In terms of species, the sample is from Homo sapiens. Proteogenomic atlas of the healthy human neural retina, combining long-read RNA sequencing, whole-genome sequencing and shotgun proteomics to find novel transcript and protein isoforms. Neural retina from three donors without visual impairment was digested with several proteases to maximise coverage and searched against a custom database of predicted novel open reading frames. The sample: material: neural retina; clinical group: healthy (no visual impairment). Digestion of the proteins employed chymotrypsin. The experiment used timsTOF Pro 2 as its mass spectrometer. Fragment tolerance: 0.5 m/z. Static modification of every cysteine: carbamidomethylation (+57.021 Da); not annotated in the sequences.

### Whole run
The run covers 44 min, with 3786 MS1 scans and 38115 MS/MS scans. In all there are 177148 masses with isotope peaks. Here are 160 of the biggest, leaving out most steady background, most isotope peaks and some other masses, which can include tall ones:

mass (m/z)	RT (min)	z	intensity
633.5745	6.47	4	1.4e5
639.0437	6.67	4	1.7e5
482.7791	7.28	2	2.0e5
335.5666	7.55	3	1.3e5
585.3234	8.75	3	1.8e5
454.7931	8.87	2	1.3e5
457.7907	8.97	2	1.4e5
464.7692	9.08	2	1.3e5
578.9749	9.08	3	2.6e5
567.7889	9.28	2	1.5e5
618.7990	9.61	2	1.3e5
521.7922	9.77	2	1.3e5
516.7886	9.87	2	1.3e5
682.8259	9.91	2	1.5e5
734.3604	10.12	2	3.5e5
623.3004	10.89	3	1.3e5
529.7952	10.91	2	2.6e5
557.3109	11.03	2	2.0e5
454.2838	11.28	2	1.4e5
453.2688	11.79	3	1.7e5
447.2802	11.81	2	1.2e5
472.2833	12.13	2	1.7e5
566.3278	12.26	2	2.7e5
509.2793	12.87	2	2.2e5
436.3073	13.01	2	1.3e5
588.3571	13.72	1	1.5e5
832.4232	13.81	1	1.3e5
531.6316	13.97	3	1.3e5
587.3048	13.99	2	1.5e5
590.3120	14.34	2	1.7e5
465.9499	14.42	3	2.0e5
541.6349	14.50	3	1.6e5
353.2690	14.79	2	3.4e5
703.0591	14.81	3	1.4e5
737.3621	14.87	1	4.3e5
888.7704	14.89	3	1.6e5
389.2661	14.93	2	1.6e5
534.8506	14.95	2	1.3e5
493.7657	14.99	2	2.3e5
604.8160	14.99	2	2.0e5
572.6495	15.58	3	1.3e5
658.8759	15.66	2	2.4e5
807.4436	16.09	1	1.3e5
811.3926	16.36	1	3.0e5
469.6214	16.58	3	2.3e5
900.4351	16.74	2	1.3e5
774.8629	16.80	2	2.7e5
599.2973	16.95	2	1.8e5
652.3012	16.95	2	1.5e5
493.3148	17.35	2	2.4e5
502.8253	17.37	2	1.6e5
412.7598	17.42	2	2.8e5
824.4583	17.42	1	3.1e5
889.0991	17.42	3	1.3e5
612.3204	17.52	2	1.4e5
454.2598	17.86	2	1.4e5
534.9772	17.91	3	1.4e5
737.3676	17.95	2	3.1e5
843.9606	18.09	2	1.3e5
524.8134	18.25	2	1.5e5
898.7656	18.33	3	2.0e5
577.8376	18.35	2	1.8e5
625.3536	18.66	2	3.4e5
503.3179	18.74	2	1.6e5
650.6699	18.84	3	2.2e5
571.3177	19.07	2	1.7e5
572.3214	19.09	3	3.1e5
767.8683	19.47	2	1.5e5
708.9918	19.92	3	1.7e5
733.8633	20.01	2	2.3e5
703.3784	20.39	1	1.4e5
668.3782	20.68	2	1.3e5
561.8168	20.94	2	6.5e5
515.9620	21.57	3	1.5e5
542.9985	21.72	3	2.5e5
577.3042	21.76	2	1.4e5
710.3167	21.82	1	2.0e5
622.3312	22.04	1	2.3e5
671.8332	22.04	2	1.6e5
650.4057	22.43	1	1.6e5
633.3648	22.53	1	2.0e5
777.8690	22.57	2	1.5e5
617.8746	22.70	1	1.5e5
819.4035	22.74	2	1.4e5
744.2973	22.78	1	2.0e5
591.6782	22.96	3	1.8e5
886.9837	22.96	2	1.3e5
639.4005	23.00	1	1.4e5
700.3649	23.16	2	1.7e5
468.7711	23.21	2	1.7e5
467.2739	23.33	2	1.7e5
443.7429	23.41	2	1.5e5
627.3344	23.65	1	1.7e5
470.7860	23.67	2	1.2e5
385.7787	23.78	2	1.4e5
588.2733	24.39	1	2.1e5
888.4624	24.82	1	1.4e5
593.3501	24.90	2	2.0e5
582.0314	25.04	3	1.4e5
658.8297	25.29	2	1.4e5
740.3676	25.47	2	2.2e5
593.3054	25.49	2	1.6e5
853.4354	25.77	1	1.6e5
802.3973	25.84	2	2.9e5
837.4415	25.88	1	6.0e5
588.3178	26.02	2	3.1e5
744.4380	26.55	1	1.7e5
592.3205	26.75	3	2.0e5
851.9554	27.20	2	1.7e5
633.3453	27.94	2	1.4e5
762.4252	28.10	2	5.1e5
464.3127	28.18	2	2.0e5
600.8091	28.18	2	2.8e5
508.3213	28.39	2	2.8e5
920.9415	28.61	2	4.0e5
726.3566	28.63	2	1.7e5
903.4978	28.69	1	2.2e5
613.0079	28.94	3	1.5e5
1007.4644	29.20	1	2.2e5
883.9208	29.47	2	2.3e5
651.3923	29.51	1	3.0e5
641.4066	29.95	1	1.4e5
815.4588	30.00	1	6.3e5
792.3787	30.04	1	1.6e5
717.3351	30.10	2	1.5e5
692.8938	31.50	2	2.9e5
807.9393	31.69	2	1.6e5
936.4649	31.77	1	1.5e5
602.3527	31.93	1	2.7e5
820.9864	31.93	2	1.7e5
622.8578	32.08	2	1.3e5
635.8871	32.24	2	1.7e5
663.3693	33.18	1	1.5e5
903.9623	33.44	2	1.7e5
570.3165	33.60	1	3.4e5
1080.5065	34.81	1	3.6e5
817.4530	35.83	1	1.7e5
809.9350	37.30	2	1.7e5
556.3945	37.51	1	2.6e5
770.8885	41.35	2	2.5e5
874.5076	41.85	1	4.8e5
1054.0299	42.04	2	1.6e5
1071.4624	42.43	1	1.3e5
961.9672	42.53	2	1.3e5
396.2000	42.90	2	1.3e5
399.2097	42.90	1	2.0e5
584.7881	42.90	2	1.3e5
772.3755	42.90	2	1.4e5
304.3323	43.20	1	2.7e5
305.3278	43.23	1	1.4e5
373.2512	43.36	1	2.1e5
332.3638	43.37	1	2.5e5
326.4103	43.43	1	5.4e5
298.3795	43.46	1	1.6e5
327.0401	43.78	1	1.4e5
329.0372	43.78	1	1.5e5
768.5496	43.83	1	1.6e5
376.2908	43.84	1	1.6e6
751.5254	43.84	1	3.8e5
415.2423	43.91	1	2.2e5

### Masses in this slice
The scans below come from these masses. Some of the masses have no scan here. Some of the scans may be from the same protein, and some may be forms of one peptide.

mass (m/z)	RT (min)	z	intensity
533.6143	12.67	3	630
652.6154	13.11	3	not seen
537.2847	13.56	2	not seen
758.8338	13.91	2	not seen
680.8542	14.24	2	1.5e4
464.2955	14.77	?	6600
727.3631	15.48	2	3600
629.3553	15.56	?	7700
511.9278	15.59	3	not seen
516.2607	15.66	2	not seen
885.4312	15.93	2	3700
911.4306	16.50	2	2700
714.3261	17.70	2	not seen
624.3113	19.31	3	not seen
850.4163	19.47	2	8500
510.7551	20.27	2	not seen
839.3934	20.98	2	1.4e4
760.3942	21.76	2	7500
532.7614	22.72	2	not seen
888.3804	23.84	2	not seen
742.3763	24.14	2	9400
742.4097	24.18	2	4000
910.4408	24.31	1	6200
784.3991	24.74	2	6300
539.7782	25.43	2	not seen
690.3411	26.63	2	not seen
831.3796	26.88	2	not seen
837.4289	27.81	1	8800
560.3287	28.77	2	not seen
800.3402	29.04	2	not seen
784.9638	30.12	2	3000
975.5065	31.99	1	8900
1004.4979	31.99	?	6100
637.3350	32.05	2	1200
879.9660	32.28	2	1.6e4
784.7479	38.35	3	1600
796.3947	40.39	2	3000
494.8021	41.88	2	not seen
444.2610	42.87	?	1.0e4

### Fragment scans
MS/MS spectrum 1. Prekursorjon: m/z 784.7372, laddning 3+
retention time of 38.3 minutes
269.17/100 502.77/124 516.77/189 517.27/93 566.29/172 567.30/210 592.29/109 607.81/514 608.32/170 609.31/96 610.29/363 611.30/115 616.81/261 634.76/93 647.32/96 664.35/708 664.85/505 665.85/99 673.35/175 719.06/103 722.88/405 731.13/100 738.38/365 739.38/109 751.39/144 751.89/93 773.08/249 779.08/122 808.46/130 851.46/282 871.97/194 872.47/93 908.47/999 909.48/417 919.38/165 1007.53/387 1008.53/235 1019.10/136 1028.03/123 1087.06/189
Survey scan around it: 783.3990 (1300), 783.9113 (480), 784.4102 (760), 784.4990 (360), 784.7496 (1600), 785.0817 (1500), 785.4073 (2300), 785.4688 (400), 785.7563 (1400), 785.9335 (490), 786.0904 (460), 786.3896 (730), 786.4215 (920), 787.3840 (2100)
Sequences that fit:
1) DAKEASMEGIVTIVGLKPETTY 0.90
Source protein: Neural cell adhesion molecule 1 (NCAM1, P13591)
Peak identities:
610.29	y5
738.38	y6
851.46	y7
908.47	y8
1007.53	y9
919.38	b9
516.77	b10++
566.29	b11++
616.81	b12++
673.35	b13++
722.88	b14++
751.39	b15++
871.97	b17++
592.29	y5-H2O
607.81	b12-H2O++
664.35	b13-H2O++
779.08	prec-H2O+++
739.38	y6 M+1
909.48	y8 M+1
1008.53	y9 M+1

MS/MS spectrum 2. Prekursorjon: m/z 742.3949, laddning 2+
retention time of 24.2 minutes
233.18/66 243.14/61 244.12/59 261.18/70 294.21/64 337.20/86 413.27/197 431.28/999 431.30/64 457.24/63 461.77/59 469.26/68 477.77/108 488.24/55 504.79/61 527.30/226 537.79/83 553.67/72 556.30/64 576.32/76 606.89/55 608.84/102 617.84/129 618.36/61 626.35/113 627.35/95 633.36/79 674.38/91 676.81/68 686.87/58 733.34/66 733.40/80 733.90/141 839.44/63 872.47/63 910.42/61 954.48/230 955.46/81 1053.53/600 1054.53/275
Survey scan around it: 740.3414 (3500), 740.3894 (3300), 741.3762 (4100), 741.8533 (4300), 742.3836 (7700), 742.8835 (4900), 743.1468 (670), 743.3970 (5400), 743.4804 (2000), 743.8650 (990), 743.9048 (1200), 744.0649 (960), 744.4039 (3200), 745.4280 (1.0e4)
Sequences that fit:
1) NGANVRQVDVPTLT 0.90
Source protein: ATP synthase F(1) complex subunit delta, mitochondrial (ATP5F1D, P30049)
Peak identities:
233.18	y2
431.28	y4
872.47	y8
243.14	b3
839.44	b8
954.48	b9
477.77	b9++
1053.53	b10
527.30	b10++
626.35	b12++
413.27	y4-H2O
733.40	prec-H2O++
955.46	b9 M+1
1054.53	b10 M+1

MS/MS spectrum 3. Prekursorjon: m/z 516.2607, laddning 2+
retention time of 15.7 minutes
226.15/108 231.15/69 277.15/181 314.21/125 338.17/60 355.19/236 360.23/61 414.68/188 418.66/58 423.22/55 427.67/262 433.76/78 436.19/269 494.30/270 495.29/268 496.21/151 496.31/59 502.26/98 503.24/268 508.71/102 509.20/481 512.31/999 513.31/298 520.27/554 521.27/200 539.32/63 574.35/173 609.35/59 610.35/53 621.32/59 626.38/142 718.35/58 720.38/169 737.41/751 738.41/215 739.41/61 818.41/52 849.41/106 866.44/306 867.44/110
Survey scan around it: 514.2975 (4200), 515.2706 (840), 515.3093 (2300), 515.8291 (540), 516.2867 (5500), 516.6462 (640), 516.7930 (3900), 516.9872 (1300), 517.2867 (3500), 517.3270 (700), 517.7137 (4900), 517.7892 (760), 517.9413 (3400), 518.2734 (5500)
Sequences that fit:
1) KNAPTPQEF 0.99
Source protein: Neural cell adhesion molecule 1 (NCAM1, P13591)
Peak identities:
423.22	y3
520.27	y4
621.32	y5
718.35	y6
314.21	b3
512.31	b5
609.35	b6
737.41	b7
866.44	b8
433.76	b8++
277.15	y2-H2O
502.26	y4-H2O
503.24	y4-NH3
226.15	b2-NH3
494.30	b5-H2O
720.38	b7-NH3
849.41	b8-NH3
513.31	b5 M+1
521.27	y4 M+1
738.41	b7 M+1
867.44	b8 M+1

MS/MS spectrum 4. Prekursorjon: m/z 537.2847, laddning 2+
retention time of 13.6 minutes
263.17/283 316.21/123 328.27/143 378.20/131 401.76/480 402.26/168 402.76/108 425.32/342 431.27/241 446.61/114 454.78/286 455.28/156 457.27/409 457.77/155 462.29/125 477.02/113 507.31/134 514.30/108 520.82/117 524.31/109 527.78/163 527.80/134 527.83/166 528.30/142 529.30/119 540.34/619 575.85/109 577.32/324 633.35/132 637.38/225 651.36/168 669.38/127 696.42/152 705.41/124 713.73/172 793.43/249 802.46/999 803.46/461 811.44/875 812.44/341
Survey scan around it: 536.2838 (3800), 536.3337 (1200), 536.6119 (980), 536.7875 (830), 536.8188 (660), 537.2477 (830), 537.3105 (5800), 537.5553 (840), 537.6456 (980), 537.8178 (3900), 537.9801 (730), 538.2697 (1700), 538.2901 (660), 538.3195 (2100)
Sequences that fit:
1) AAEPKAKDPF 0.99
Source protein: Elongation factor 1-gamma (EEF1G, P26641)
Peak identities:
263.17	y2
378.20	y3
577.32	y5
705.41	y6
802.46	y7
401.76	y7++
696.42	b7
811.44	b8
793.43	b8-H2O
528.30	prec-H2O++
803.46	y7 M+1
812.44	b8 M+1

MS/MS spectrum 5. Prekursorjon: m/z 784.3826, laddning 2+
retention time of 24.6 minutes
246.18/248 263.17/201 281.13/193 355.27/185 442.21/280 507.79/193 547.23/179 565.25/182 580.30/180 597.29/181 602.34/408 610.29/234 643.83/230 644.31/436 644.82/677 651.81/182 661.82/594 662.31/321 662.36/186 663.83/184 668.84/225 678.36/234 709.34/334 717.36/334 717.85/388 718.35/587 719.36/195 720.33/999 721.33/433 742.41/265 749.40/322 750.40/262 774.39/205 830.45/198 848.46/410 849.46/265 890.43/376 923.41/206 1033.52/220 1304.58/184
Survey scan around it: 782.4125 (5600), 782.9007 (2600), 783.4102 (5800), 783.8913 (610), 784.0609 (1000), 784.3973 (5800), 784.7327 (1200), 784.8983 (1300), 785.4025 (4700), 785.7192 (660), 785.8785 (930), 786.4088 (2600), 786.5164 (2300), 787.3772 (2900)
Sequences that fit:
1) FVSSGSIAVNADSSVQ 0.90
Source protein: ATP synthase F(1) complex subunit delta, mitochondrial (ATP5F1D, P30049)
Peak identities:
246.18	y2
720.33	y7
890.43	y9
565.25	b6
678.36	b7
749.40	b8
848.46	b9
1033.52	b11
547.23	b6-H2O
830.45	b9-H2O
1304.58	b14-H2O or y14-NH3
721.33	y7 M+1
849.46	b9 M+1

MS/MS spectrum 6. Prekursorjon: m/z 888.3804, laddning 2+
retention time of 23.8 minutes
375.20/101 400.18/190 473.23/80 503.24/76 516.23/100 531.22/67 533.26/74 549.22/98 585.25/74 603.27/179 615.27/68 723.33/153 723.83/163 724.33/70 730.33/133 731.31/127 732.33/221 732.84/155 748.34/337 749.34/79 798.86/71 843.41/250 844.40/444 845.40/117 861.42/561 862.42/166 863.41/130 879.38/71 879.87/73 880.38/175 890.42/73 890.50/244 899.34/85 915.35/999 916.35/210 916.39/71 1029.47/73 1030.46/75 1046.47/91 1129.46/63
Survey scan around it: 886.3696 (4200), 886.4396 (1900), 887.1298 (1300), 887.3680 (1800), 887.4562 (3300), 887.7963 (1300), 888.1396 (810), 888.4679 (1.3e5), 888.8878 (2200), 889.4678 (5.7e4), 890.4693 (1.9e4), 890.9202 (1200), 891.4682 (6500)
Sequences that fit:
1) ICTASNTIGQDSQSMY 0.99
Source protein: Neural cell adhesion molecule 1 (NCAM1, P13591)
Peak identities:
400.18	y3
615.27	y5
915.35	y8
1129.46	y10
375.20	b3
533.26	b5
748.34	b7
861.42	b8
1046.47	b10
516.23	b5-NH3
843.41	b8-H2O
844.40	b8-NH3
1029.47	b10-NH3
890.42	a9
730.33	b7-H2O or y6
879.38	prec-H2O++
749.34	b7 M+1
845.40	b8-NH3 M+1
862.42	b8 M+1
916.35	y8 M+1

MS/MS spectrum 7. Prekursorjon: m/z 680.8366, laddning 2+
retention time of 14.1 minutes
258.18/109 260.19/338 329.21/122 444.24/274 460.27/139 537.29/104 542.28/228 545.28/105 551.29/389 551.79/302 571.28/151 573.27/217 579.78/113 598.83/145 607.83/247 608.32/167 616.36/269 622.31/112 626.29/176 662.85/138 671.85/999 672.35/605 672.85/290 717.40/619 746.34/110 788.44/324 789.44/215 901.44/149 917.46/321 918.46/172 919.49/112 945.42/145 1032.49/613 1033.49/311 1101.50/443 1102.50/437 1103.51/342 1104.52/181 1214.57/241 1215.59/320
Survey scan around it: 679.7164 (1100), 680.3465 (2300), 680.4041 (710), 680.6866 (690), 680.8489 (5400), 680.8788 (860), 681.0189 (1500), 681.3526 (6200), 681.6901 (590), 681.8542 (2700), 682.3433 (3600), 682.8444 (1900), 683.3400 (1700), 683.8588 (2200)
Sequences that fit:
1) VGTADEATRAEIQ 0.99
Source protein: ATP synthase F(1) complex subunit delta, mitochondrial (ATP5F1D, P30049)
Peak identities:
260.19	y2
460.27	y4
616.36	y5
717.40	y6
788.44	y7
917.46	y8
1032.49	y9
1103.51	y10
258.18	b3
329.21	b4
444.24	b5
573.27	b6
901.44	b9
1101.50	b11
551.29	b11++
1214.57	b12
607.83	b12++
622.31	y12-H2O++
626.29	b7-H2O
545.28	a6
671.85	prec-H2O++
918.46	y8 M+1
1033.49	y9 M+1
1104.52	y10 M+1

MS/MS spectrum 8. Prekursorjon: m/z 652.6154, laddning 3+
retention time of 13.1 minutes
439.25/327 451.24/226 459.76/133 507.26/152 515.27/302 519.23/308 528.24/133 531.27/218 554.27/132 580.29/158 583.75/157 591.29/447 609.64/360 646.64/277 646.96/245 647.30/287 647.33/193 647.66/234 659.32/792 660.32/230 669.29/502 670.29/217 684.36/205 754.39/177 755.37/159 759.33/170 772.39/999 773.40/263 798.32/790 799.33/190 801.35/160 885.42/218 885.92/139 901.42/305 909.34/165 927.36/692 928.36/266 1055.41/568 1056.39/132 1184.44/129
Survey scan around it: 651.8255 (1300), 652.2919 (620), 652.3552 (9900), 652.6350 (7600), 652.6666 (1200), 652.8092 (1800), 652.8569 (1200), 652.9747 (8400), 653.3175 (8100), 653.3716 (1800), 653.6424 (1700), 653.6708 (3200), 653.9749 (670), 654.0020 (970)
Sequences that fit:
1) TKDGEQIEQEEDDEKY 0.99
Source protein: Neural cell adhesion molecule 1 (NCAM1, P13591)
Peak identities:
439.25	y3
554.27	y4
669.29	y5
798.32	y6
927.36	y7
1055.41	y8
528.24	y8++
1184.44	y9
531.27	b5
659.32	b6
772.39	b7
901.42	b8
451.24	b8++
515.27	b9++
759.33	b13++
909.34	y7-H2O
583.75	y9-H2O++
754.39	b7-H2O
646.64	prec-H2O+++
660.32	b6 M+1
670.29	y5 M+1
773.40	b7 M+1
799.33	y6 M+1
928.36	y7 M+1
1056.39	y8 M+1

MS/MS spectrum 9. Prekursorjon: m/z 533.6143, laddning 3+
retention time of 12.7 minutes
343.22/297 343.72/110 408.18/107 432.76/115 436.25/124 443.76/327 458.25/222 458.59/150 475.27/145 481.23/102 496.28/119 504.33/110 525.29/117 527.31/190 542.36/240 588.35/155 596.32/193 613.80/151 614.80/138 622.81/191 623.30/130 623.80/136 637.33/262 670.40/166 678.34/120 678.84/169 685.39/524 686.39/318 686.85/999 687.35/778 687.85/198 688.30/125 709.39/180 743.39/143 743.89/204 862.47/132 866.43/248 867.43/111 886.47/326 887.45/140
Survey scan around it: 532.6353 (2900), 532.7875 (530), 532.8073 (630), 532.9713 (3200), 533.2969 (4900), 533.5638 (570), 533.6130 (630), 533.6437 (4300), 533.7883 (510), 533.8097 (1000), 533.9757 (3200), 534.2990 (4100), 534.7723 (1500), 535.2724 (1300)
Sequences that fit:
1) LIKQDDGGSPIRHY 0.99
Source protein: Neural cell adhesion molecule 1 (NCAM1, P13591)
Peak identities:
475.27	y3
588.35	y4
685.39	y5
886.47	y8
443.76	y8++
622.81	y11++
686.85	y12++
743.39	y13++
709.39	b13++
887.45	y8 M+1

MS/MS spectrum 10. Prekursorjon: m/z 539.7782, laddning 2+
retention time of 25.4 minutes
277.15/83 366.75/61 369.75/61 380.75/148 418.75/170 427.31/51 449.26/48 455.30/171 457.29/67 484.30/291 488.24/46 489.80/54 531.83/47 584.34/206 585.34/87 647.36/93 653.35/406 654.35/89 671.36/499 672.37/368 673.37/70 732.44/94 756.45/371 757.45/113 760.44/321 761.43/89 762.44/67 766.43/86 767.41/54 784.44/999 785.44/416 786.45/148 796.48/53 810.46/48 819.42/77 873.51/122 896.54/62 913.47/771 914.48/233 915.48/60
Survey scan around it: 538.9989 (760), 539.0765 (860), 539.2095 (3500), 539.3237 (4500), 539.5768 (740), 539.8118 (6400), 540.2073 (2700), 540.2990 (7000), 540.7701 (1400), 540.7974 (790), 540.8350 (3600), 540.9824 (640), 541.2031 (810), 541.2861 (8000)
Sequences that fit:
1) RIGQESLEF 0.99
Source protein: Neural cell adhesion molecule 1 (NCAM1, P13591)
Peak identities:
455.30	b4
584.34	b5
671.36	b6
784.44	b7
913.47	b8
457.29	b8++
277.15	y2-H2O
653.35	b6-H2O
766.43	b7-H2O
896.54	b8-NH3
427.31	a4
585.34	b5 M+1
785.44	b7 M+1
914.48	b8 M+1

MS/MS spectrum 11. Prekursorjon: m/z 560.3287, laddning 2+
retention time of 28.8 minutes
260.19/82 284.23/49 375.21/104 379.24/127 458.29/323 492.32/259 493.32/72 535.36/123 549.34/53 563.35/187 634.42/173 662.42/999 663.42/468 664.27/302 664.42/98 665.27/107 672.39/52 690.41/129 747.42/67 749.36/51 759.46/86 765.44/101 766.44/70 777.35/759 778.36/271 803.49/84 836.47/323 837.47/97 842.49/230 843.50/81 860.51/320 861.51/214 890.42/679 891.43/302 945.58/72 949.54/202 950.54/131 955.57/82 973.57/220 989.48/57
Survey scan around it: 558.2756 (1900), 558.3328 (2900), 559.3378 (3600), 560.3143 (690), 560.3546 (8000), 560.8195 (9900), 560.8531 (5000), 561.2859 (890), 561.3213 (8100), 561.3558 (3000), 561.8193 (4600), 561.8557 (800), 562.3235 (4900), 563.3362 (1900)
Sequences that fit:
1) GILAAHVPTLQ 0.99
Source protein: ATP synthase F(1) complex subunit delta, mitochondrial (ATP5F1D, P30049)
Peak identities:
260.19	y2
458.29	y4
765.44	y7
836.47	y8
949.54	y9
284.23	b3
563.35	b6
662.42	b7
759.46	b8
860.51	b9
973.57	b10
747.42	y7-H2O
842.49	b9-H2O
955.57	b10-H2O
535.36	a6
634.42	a7
945.58	a10
663.42	b7 M+1
837.47	y8 M+1
843.50	b9-H2O M+1
861.51	b9 M+1
950.54	y9 M+1

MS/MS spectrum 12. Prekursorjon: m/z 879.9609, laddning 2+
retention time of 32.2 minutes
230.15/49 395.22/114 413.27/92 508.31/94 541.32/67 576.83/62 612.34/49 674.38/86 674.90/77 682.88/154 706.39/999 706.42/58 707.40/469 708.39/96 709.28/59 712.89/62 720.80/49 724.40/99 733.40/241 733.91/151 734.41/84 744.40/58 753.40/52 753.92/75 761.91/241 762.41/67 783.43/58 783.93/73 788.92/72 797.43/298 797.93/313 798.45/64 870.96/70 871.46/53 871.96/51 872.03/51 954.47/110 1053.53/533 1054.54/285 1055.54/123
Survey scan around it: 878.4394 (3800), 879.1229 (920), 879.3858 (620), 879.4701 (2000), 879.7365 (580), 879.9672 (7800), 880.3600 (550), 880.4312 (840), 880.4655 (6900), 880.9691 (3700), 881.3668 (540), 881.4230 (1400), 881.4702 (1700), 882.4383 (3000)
Against scan 2, this peptide measures about 275.13 Da heavier. Recurring here: scan 2's b9 and b10. Moved by the same mass: scan 2's y2 to 508.31 (y5 here), y4 to 706.39 (y7 here).
Sequences that fit:
1) NGANVRQVDVPTLTGAF 0.99
Source protein: ATP synthase F(1) complex subunit delta, mitochondrial (ATP5F1D, P30049)
Peak identities:
395.22	y4
508.31	y5
706.39	y7
612.34	b6
954.47	b9
1053.53	b10
682.88	b13++
733.40	b14++
761.91	b15++
797.43	b16++
870.96	prec-H2O++
1054.54	b10 M+1

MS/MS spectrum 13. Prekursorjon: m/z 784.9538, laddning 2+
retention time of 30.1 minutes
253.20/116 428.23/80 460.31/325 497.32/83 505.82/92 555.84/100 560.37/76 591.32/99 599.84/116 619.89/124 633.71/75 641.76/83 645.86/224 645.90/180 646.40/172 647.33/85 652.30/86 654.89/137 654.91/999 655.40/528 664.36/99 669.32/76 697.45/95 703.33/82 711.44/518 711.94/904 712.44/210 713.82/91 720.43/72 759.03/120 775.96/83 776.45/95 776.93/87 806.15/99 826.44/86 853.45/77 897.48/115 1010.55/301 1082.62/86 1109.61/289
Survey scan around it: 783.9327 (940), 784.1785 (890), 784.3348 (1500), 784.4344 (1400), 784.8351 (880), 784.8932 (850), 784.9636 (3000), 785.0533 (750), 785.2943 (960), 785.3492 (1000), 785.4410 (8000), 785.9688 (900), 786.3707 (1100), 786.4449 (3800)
Sequences that fit:
1) IRIEANEALVKALE 0.99
Source protein: ATP synthase F(1) complex subunit delta, mitochondrial (ATP5F1D, P30049)
Peak identities:
460.31	y4
697.45	b6
826.44	b7
897.48	b8
1010.55	b9
505.82	b9++
1109.61	b10
654.91	b12++
711.44	b13++
253.20	b2-NH3
669.32	a6
775.96	prec-H2O++

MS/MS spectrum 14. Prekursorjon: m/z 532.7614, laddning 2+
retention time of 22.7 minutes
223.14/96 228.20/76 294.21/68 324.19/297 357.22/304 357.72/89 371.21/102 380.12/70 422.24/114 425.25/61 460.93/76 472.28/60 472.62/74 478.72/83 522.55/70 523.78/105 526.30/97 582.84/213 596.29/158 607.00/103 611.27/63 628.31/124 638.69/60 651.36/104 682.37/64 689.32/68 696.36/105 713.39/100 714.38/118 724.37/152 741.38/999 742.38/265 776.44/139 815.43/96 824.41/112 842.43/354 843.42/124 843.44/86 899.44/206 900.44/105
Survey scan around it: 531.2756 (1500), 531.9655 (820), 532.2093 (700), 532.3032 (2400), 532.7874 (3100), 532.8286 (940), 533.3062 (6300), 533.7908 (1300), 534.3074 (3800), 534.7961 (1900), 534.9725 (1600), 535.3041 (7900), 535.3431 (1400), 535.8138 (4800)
Sequences that fit:
1) AGCKNPITGF 0.98
Source protein: Isoform 1 of Four and a half LIM domains protein 1 (FHL1, Q13642-1) (or a close relative)
Peak identities:
223.14	y2
324.19	y3
776.44	y7
628.31	b6
741.38	b7
371.21	b7++
842.43	b8
899.44	b9
611.27	b6-NH3
724.37	b7-NH3
824.41	b8-H2O
713.39	a7
523.78	prec-H2O++
742.38	b7 M+1
843.42	b8 M+1
900.44	b9 M+1

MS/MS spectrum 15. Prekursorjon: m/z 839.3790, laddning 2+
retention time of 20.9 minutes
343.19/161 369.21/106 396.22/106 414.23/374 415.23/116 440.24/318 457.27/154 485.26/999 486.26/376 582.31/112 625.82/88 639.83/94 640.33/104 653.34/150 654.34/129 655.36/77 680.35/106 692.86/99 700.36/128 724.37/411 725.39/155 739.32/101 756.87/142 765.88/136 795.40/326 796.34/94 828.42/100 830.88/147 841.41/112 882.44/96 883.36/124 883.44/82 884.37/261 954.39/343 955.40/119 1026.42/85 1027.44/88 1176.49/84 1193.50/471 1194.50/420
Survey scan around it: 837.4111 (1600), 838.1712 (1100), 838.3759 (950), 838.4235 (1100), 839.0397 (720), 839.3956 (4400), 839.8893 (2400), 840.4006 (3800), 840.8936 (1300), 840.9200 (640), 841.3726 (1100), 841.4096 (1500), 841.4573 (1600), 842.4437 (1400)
Sequences that fit:
1) AEAAAAPAAASGPNQM[Oxidation]SF 0.99
Source protein: ATP synthase F(1) complex subunit delta, mitochondrial (ATP5F1D, P30049)
Peak identities:
739.32	y6
796.34	y7
883.36	y8
954.39	y9
1193.50	y12
343.19	b4
414.23	b5
485.26	b6
582.31	b7
653.34	b8
724.37	b9
795.40	b10
882.44	b11
1176.49	y12-NH3
396.22	b5-H2O
457.27	a6
415.23	b5 M+1
486.26	b6 M+1
725.39	b9 M+1
955.40	y9 M+1
1194.50	y12 M+1

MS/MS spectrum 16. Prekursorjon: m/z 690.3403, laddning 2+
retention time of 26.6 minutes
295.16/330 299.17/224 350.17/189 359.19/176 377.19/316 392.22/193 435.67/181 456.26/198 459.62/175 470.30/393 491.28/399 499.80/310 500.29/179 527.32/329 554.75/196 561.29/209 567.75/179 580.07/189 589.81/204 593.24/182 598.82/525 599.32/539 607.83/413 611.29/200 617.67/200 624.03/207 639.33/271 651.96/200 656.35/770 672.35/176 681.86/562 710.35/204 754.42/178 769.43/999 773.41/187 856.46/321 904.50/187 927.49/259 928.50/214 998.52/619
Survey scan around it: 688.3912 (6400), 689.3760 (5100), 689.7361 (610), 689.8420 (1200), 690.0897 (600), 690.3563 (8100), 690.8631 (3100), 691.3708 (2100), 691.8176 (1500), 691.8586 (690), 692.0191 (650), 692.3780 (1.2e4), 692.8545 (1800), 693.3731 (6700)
Sequences that fit:
1) NGKGLGEISAASEF 0.99
Source protein: Neural cell adhesion molecule 1 (NCAM1, P13591)
Peak identities:
295.16	y2
611.29	y6
470.30	b5
527.32	b6
656.35	b7
769.43	b8
856.46	b9
927.49	b10
998.52	b11
499.80	b11++
607.83	b13++
593.24	y6-H2O
639.33	b7-NH3

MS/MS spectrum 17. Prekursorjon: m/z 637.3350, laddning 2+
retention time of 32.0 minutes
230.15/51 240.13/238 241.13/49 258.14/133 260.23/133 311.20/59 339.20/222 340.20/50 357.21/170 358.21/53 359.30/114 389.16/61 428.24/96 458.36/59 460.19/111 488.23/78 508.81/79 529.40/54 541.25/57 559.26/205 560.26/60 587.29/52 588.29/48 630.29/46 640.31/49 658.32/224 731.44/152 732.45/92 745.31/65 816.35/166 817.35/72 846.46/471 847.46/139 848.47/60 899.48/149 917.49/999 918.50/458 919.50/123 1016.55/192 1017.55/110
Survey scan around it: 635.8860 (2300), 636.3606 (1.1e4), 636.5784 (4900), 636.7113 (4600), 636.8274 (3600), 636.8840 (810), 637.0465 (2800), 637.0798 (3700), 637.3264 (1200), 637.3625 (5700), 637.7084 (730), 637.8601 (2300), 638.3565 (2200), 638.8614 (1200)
Sequences that fit:
1) [Acetyl]-AGSVADSDAVVKL 0.99
Source protein: Galectin-related protein (LGALSL, Q3ZCW2)
Peak identities:
260.23	y2
359.30	y3
458.36	y4
529.40	y5
731.44	y7
846.46	y8
917.49	y9
1016.55	y10
508.81	y10++
258.14	b3
357.21	b4
428.24	b5
630.29	b7
745.31	b8
816.35	b9
899.48	y9-H2O
240.13	b3-H2O
339.20	b4-H2O
230.15	a3
358.21	b4 M+1
732.45	y7 M+1
817.35	b9 M+1
847.46	y8 M+1
918.50	y9 M+1
1017.55	y10 M+1

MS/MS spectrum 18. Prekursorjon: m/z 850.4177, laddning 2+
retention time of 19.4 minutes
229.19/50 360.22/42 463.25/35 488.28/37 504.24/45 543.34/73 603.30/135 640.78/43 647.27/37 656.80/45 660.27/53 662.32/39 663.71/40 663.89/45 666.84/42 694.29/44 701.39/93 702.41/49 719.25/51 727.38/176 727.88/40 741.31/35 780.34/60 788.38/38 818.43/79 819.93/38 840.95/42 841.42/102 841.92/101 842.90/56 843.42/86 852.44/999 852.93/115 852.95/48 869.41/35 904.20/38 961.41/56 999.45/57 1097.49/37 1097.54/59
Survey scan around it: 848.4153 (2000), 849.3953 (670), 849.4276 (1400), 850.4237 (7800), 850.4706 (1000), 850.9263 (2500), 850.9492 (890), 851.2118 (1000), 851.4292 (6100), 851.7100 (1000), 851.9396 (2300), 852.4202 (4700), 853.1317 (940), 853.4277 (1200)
Sequences that fit:
1) VM[Oxidation]IQDGPQNTGADKPL 0.99
Source protein: Far upstream element-binding protein 1 (FUBP1, Q96AE4)
Peak identities:
543.34	y5
701.39	y7
1097.54	y11
727.38	y14++
360.22	b3
488.28	b4
603.30	b5
660.27	b6
999.45	b9
841.42	prec-H2O++
702.41	y7 M+1

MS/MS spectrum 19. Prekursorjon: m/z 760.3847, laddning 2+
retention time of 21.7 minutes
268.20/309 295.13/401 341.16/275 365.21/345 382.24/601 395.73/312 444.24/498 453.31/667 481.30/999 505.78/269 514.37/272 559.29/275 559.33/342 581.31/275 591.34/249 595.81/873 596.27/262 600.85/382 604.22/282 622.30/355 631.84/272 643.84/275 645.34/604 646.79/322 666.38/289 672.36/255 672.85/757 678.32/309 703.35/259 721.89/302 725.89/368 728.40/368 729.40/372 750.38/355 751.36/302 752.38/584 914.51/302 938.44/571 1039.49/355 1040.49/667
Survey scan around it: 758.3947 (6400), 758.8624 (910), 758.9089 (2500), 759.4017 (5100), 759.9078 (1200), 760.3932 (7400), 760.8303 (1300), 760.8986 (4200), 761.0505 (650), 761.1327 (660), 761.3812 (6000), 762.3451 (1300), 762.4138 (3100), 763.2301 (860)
Sequences that fit: no reliable match

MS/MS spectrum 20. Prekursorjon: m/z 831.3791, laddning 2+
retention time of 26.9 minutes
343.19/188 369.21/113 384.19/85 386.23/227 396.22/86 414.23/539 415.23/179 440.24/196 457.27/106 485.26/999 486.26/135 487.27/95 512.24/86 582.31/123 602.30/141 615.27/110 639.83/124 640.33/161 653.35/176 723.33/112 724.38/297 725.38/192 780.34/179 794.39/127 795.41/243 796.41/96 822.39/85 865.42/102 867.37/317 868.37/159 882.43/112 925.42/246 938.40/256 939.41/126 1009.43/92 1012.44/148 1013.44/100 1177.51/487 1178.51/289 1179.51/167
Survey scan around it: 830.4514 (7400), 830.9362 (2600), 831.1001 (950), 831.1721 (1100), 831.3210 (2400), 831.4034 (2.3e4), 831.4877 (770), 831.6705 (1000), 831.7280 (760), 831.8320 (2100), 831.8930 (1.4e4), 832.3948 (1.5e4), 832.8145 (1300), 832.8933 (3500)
Compared with scan 15, the neutral mass is about 16.00 Da lighter. Shared peaks include that scan's b4, b5, b6, b7, b8, b9, b10 and b11. Moved by the same mass: scan 15's y6 to 723.33, y7 to 780.34, y8 to 867.37, y9 to 938.40, y12 to 1177.51.
Sequences that fit:
1) AEAAAAPAAASGPNQMSF 0.99
Source protein: ATP synthase F(1) complex subunit delta, mitochondrial (ATP5F1D, P30049)
Peak identities:
384.19	y3
512.24	y4
723.33	y6
780.34	y7
867.37	y8
938.40	y9
1009.43	y10
1177.51	y12
343.19	b4
414.23	b5
485.26	b6
582.31	b7
653.35	b8
724.38	b9
795.41	b10
882.43	b11
396.22	b5-H2O
386.23	a5
457.27	a6
822.39	prec-H2O++
415.23	b5 M+1
486.26	b6 M+1
796.41	b10 M+1
868.37	y8 M+1
1178.51	y12 M+1

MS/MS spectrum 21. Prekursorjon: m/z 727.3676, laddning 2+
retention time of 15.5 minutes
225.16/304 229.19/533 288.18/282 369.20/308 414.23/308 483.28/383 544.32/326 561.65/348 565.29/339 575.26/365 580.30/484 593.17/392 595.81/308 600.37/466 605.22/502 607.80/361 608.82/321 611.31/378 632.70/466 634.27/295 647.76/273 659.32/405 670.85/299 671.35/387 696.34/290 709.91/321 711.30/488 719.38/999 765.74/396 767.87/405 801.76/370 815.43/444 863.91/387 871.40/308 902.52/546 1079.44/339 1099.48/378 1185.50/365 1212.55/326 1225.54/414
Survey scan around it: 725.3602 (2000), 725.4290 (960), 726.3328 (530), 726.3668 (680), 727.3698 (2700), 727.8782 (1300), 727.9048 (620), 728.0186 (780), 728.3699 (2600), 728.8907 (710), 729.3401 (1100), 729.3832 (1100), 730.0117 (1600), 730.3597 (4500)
Sequences that fit:
1) IQDGPQNTGADKPL 0.90
Source protein: Far upstream element-binding protein 1 (FUBP1, Q96AE4)
Peak identities:
229.19	y2
600.37	y6
815.43	y8
1212.55	y12
670.85	y13++
414.23	b4
1225.54	b12
225.16	b2-NH3

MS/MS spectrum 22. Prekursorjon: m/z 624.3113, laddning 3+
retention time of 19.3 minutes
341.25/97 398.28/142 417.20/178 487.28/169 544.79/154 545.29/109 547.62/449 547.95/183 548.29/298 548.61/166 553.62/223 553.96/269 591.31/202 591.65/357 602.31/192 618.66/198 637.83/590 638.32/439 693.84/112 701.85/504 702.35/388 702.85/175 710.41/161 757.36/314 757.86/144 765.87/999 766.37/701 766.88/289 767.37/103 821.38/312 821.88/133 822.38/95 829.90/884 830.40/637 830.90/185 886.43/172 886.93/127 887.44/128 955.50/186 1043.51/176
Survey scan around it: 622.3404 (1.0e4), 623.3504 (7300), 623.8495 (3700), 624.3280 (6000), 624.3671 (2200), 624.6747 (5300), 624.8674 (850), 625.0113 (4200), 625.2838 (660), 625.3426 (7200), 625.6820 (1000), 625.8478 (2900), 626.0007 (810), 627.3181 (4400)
Sequences that fit:
1) VLQQQADDAEERAERL 0.99
Source protein: Isoform 2 of Tropomyosin alpha-3 chain (TPM3, P06753-2) (or a close relative)
Peak identities:
417.20	y3
487.28	y8++
544.79	y9++
602.31	y10++
637.83	y11++
701.85	y12++
765.87	y13++
829.90	y14++
553.96	y14+++
886.43	y15++
591.65	y15+++
341.25	b3
618.66	prec-H2O+++

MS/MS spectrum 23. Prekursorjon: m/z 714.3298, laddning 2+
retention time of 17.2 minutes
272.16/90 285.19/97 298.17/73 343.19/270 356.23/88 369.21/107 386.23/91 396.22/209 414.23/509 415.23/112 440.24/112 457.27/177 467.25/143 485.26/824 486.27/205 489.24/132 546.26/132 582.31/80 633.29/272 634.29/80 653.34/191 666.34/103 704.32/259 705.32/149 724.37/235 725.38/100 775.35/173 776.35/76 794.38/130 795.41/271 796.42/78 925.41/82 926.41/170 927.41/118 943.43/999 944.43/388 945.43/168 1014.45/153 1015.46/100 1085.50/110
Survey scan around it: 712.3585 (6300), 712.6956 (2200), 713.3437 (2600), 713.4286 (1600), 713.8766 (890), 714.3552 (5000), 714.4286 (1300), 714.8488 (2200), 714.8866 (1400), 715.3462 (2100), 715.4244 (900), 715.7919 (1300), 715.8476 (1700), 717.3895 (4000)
Against scan 20, this peptide measures about 234.10 Da lighter. Recurring here: that scan's b4, b5, b6, b7, b8, b9 and b10. Moved by the same mass: scan 20's y6 to 489.24 (y4 here), y7 to 546.26 (y5 here), y8 to 633.29 (y6 here), y9 to 704.32 (y7 here), y10 to 775.35 (y8 here).
Sequences that fit:
1) AEAAAAPAAASGPNQM 0.99
Source protein: ATP synthase F(1) complex subunit delta, mitochondrial (ATP5F1D, P30049)
Peak identities:
489.24	y4
546.26	y5
633.29	y6
704.32	y7
775.35	y8
943.43	y10
1014.45	y11
1085.50	y12
272.16	b3
343.19	b4
414.23	b5
485.26	b6
582.31	b7
653.34	b8
724.37	b9
795.41	b10
925.41	y10-H2O
926.41	y10-NH3
396.22	b5-H2O
467.25	b6-H2O
386.23	a5
457.27	a6
415.23	b5 M+1
486.27	b6 M+1
634.29	y6 M+1
725.38	b9 M+1
776.35	y8 M+1
796.42	b10 M+1
927.41	y10-NH3 M+1
944.43	y10 M+1
1015.46	y11 M+1

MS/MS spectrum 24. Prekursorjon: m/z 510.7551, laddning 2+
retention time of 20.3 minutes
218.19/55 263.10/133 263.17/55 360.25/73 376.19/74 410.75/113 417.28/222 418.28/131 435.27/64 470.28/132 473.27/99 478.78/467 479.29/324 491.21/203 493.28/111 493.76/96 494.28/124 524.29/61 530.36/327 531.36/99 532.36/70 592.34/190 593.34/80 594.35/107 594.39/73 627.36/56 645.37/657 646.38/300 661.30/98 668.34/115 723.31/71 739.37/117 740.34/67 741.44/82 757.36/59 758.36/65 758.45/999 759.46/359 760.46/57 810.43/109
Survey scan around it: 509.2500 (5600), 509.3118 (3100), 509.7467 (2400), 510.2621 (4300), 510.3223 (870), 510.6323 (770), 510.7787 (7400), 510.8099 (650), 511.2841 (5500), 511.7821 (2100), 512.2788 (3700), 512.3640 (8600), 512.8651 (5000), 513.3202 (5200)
Sequences that fit:
1) DM[Oxidation]LDLGAAKA 0.70
2) DM[Oxidation]LDIREI 0.30
Source protein: ATP synthase F(1) complex subunit delta, mitochondrial (ATP5F1D, P30049), if the peptide is right
Peak identities (top candidate):
218.19	y2
360.25	y4
417.28	y5
530.36	y6
645.37	y7
758.45	y8
263.10	b2
376.19	b3
491.21	b4
661.30	b6
627.36	y7-H2O
741.44	y8-NH3
473.27	b4-H2O
531.36	y6 M+1
646.38	y7 M+1
759.46	y8 M+1

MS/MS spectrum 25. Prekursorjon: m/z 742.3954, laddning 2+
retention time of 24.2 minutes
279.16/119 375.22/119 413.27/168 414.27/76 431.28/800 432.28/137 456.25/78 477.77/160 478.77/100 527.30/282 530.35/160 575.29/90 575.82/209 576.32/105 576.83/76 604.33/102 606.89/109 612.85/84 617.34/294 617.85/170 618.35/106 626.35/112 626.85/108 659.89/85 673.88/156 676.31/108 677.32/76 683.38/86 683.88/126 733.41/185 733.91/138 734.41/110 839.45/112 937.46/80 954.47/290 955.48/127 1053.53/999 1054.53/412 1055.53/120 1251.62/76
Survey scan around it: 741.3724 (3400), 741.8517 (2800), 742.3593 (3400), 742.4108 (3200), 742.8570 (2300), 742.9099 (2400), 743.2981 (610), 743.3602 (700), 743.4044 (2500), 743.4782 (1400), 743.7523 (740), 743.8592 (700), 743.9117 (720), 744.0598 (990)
Same precursor as scan 2 and at about the same time. The peaks in common include that scan's b8, b9, b9++, b10, b10++, b12++ and y4.
Sequences that fit:
1) NGANVRQVDVPTLT 0.90
Source protein: ATP synthase F(1) complex subunit delta, mitochondrial (ATP5F1D, P30049)
Peak identities:
431.28	y4
530.35	y5
456.25	b5
839.45	b8
954.47	b9
477.77	b9++
1053.53	b10
527.30	b10++
575.82	b11++
1251.62	b12
626.35	b12++
413.27	y4-H2O
937.46	b9-NH3
733.41	prec-H2O++
432.28	y4 M+1
955.48	b9 M+1
1054.53	b10 M+1

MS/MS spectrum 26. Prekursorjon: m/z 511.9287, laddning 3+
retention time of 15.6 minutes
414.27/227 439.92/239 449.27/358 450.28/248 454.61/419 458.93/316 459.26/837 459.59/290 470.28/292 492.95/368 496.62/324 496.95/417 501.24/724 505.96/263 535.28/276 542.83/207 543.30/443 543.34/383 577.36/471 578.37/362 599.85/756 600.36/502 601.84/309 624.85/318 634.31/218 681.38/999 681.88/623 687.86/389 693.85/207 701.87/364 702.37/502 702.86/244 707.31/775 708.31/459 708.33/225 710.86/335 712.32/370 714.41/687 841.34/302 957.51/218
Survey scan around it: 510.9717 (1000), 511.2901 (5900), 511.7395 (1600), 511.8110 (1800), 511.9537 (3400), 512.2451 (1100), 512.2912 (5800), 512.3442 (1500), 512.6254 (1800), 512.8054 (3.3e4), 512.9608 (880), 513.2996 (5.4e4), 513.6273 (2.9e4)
Sequences that fit:
1) GDYNKEIHKPGYL 0.99
Source protein: Radixin (RDX, P35241)
Peak identities:
449.27	y4
577.36	y5
714.41	y6
414.27	y7++
542.83	y9++
599.85	y10++
681.38	y11++
707.31	b6
957.51	b8
701.87	b12++
505.96	prec-H2O+++
708.31	b6 M+1

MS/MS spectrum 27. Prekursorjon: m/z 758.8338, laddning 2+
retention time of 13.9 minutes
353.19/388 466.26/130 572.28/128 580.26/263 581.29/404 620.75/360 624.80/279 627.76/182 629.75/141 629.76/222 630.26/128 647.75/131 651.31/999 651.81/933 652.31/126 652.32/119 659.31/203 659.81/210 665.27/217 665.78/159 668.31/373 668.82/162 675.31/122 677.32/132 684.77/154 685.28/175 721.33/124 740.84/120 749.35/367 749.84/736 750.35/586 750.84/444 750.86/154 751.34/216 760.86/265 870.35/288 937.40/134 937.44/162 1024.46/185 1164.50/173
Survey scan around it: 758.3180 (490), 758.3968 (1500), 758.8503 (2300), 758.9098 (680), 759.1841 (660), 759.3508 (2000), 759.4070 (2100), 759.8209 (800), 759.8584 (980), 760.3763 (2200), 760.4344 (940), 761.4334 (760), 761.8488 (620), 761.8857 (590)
Sequences that fit:
1) SQHLDNEISHSSY 0.99
Source protein: Disks large homolog 4 (DLG4, P78352)
Peak identities:
580.26	y5
1164.50	y10
651.31	y11++
353.19	b3
466.26	b4
581.29	b5
937.44	b8
1024.46	b9
624.80	b11++
668.31	b12++
675.31	y6-H2O
677.32	b6-H2O
749.84	prec-H2O++

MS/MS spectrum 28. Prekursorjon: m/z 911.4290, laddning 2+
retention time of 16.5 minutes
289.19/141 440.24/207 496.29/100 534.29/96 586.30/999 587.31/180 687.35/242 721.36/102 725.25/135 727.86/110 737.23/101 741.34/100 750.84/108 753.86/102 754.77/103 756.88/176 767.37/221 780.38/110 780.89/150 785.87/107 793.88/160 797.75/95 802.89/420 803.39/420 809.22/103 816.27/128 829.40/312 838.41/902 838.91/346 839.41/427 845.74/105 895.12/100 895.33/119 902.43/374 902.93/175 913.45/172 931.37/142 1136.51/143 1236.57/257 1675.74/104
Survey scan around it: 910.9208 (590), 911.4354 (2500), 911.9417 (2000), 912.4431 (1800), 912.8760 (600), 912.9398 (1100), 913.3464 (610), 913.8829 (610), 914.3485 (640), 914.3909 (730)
Sequences that fit:
1) YVSNEELRGSTPEAAAQ 0.99
Source protein: Elongation factor 1-gamma (EEF1G, P26641)
Peak identities:
289.19	y3
586.30	y6
687.35	y7
737.23	y14++
780.38	y15++
496.29	b8++
1236.57	b11
767.37	b14++
802.89	b15++
1675.74	b16
838.41	b16++
727.86	y14-H2O++
902.43	prec-H2O++
587.31	y6 M+1

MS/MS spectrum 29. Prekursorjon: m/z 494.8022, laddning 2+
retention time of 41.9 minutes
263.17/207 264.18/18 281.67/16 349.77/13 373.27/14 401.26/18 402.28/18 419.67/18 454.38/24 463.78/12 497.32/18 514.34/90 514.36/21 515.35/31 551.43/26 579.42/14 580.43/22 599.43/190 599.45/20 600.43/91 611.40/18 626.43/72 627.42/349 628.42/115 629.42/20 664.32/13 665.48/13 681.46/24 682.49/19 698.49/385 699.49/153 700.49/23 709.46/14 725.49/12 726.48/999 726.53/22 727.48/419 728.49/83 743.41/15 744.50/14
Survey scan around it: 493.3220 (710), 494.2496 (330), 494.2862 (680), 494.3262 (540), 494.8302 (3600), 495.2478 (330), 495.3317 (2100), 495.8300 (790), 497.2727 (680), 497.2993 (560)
Sequences that fit:
1) FPRLIVPF 0.99
Source protein: Galectin-related protein (LGALSL, Q3ZCW2)
Peak identities:
263.17	y2
514.34	b4
627.42	b5
726.48	b6
599.43	a5
698.49	a6
628.42	b5 M+1

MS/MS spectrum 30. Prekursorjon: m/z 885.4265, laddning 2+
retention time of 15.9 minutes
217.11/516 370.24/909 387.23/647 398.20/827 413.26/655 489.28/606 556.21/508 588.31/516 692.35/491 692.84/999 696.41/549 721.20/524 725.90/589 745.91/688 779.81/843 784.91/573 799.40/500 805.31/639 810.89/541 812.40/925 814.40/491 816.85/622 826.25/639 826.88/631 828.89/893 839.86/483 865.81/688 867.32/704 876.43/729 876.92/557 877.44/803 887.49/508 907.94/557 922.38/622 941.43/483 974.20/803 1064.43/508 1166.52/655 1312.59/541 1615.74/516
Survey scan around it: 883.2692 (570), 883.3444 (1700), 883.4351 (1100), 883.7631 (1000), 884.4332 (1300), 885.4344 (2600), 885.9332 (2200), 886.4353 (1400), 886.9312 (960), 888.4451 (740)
Sequences that fit:
1) ICIAENKAGEQDATIH 0.80
2) other 0.20
Source protein: Neural cell adhesion molecule 1 (NCAM1, P13591), if the peptide is right
Peak identities:
370.24	y3
556.21	y5
941.43	y9
1312.59	y12
692.35	y13++
828.89	y15++
387.23	b3
812.40	b7-NH3
876.43	prec-H2O++

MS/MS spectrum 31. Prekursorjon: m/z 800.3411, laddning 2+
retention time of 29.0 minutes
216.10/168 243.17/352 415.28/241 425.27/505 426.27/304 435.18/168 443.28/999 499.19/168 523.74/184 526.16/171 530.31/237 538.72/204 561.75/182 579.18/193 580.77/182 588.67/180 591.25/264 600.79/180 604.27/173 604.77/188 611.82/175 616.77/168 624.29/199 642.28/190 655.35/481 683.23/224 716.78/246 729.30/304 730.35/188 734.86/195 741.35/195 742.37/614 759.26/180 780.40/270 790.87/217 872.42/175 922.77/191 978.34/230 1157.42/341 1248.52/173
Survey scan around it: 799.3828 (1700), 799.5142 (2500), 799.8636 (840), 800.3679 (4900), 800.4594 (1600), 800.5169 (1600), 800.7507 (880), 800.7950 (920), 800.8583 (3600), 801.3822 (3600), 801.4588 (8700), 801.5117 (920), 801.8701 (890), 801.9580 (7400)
Sequences that fit:
1) LEVTPDSENDFGNY 0.90
Source protein: Neural cell adhesion molecule 1 (NCAM1, P13591)
Peak identities:
729.30	y6
1157.42	y10
243.17	b2
443.28	b4
655.35	b6
742.37	b7
425.27	b4-H2O
415.28	a4
730.35	y6 M+1

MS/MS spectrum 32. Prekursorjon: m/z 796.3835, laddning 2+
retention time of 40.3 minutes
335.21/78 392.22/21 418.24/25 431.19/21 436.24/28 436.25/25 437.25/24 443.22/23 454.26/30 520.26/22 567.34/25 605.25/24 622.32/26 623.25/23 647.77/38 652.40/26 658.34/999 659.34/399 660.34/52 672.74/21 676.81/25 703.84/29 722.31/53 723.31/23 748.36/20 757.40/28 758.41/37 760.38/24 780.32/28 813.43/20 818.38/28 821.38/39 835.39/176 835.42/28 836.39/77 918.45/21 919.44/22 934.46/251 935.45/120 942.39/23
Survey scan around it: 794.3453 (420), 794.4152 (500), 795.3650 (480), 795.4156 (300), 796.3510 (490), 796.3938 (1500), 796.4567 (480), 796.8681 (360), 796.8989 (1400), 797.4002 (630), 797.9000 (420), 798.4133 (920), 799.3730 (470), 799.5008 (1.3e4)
Sequences that fit:
1) VSFADSDIVPPASTW 0.90
Source protein: Elongation factor 1-gamma (EEF1G, P26641)
Peak identities:
658.34	y6
757.40	y7
520.26	b5
722.31	b7
835.39	b8
934.46	b9
659.34	y6 M+1
723.31	b7 M+1
935.45	b9 M+1

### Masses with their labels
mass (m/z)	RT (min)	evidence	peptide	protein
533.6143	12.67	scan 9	LIKQDDGGSPIRHY	NCAM1
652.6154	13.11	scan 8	TKDGEQIEQEEDDEKY	NCAM1
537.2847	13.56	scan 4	AAEPKAKDPF	EEF1G
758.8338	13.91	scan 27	SQHLDNEISHSSY	DLG4
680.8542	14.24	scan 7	VGTADEATRAEIQ	ATP5F1D
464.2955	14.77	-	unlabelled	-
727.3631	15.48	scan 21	IQDGPQNTGADKPL	FUBP1
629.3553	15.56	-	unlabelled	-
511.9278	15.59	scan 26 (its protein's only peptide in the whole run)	GDYNKEIHKPGYL	RDX (rests on one peptide)
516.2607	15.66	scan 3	KNAPTPQEF	NCAM1
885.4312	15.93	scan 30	ICIAENKAGEQDATIH (uncertain)	NCAM1, if the peptide is right
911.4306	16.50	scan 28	YVSNEELRGSTPEAAAQ	EEF1G
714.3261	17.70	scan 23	AEAAAAPAAASGPNQM	ATP5F1D
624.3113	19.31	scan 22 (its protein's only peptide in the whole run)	VLQQQADDAEERAERL	TPM3 (or a close relative) (rests on one peptide)
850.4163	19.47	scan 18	VM[Oxidation]IQDGPQNTGADKPL	FUBP1
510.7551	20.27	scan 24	DM[Oxidation]LDLGAAKA (uncertain)	ATP5F1D, if the peptide is right
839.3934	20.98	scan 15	AEAAAAPAAASGPNQM[Oxidation]SF	ATP5F1D
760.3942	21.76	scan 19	unlabelled	-
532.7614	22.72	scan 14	AGCKNPITGF	FHL1 (or a close relative)
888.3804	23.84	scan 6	ICTASNTIGQDSQSMY	NCAM1
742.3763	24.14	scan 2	NGANVRQVDVPTLT	ATP5F1D
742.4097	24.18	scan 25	NGANVRQVDVPTLT	ATP5F1D
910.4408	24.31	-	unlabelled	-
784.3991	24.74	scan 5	FVSSGSIAVNADSSVQ	ATP5F1D
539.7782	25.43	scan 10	RIGQESLEF	NCAM1
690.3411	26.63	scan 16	NGKGLGEISAASEF	NCAM1
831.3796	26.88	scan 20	AEAAAAPAAASGPNQMSF	ATP5F1D
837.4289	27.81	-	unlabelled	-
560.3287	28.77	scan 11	GILAAHVPTLQ	ATP5F1D
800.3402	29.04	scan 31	LEVTPDSENDFGNY	NCAM1
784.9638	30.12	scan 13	IRIEANEALVKALE	ATP5F1D
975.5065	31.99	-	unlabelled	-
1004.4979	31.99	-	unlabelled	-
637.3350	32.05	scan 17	[Acetyl]-AGSVADSDAVVKL	LGALSL
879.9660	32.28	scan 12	NGANVRQVDVPTLTGAF	ATP5F1D
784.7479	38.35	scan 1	DAKEASMEGIVTIVGLKPETTY	NCAM1
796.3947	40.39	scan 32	VSFADSDIVPPASTW	EEF1G
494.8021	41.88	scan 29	FPRLIVPF	LGALSL
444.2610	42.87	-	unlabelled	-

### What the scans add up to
- Scans 1, 3, 6, 8, 9, 10, 16 and 31: 8 peptides of Neural cell adhesion molecule 1 (NCAM1, P13591). These scans cover residues 121-129, 248-263, 394-409, 474-487, 494-502, 561-582, 590-603 and 632-645 of its 858 residues. Scan 30 may belong here too.
- Scans 2, 5, 7, 11, 12, 13, 15, 20, 23 and 25: 8 peptides of ATP synthase F(1) complex subunit delta, mitochondrial (ATP5F1D, P30049). These scans cover residues 23-40, 51-78, 98-113 and 142-168 of its 168 residues. Scan 24 may belong here too.
- Scans 4, 28 and 32: 3 peptides of Elongation factor 1-gamma (EEF1G, P26641). These scans cover residues 78-94, 99-113 and 271-280 of its 437 residues.
- Scans 17 and 29: 2 peptides of Galectin-related protein (LGALSL, Q3ZCW2). These scans cover residues 2-14 and 33-40 of its 172 residues.
- Scans 18 and 21: 2 peptides of Far upstream element-binding protein 1 (FUBP1, Q96AE4). These scans cover residues 220-235 of its 644 residues.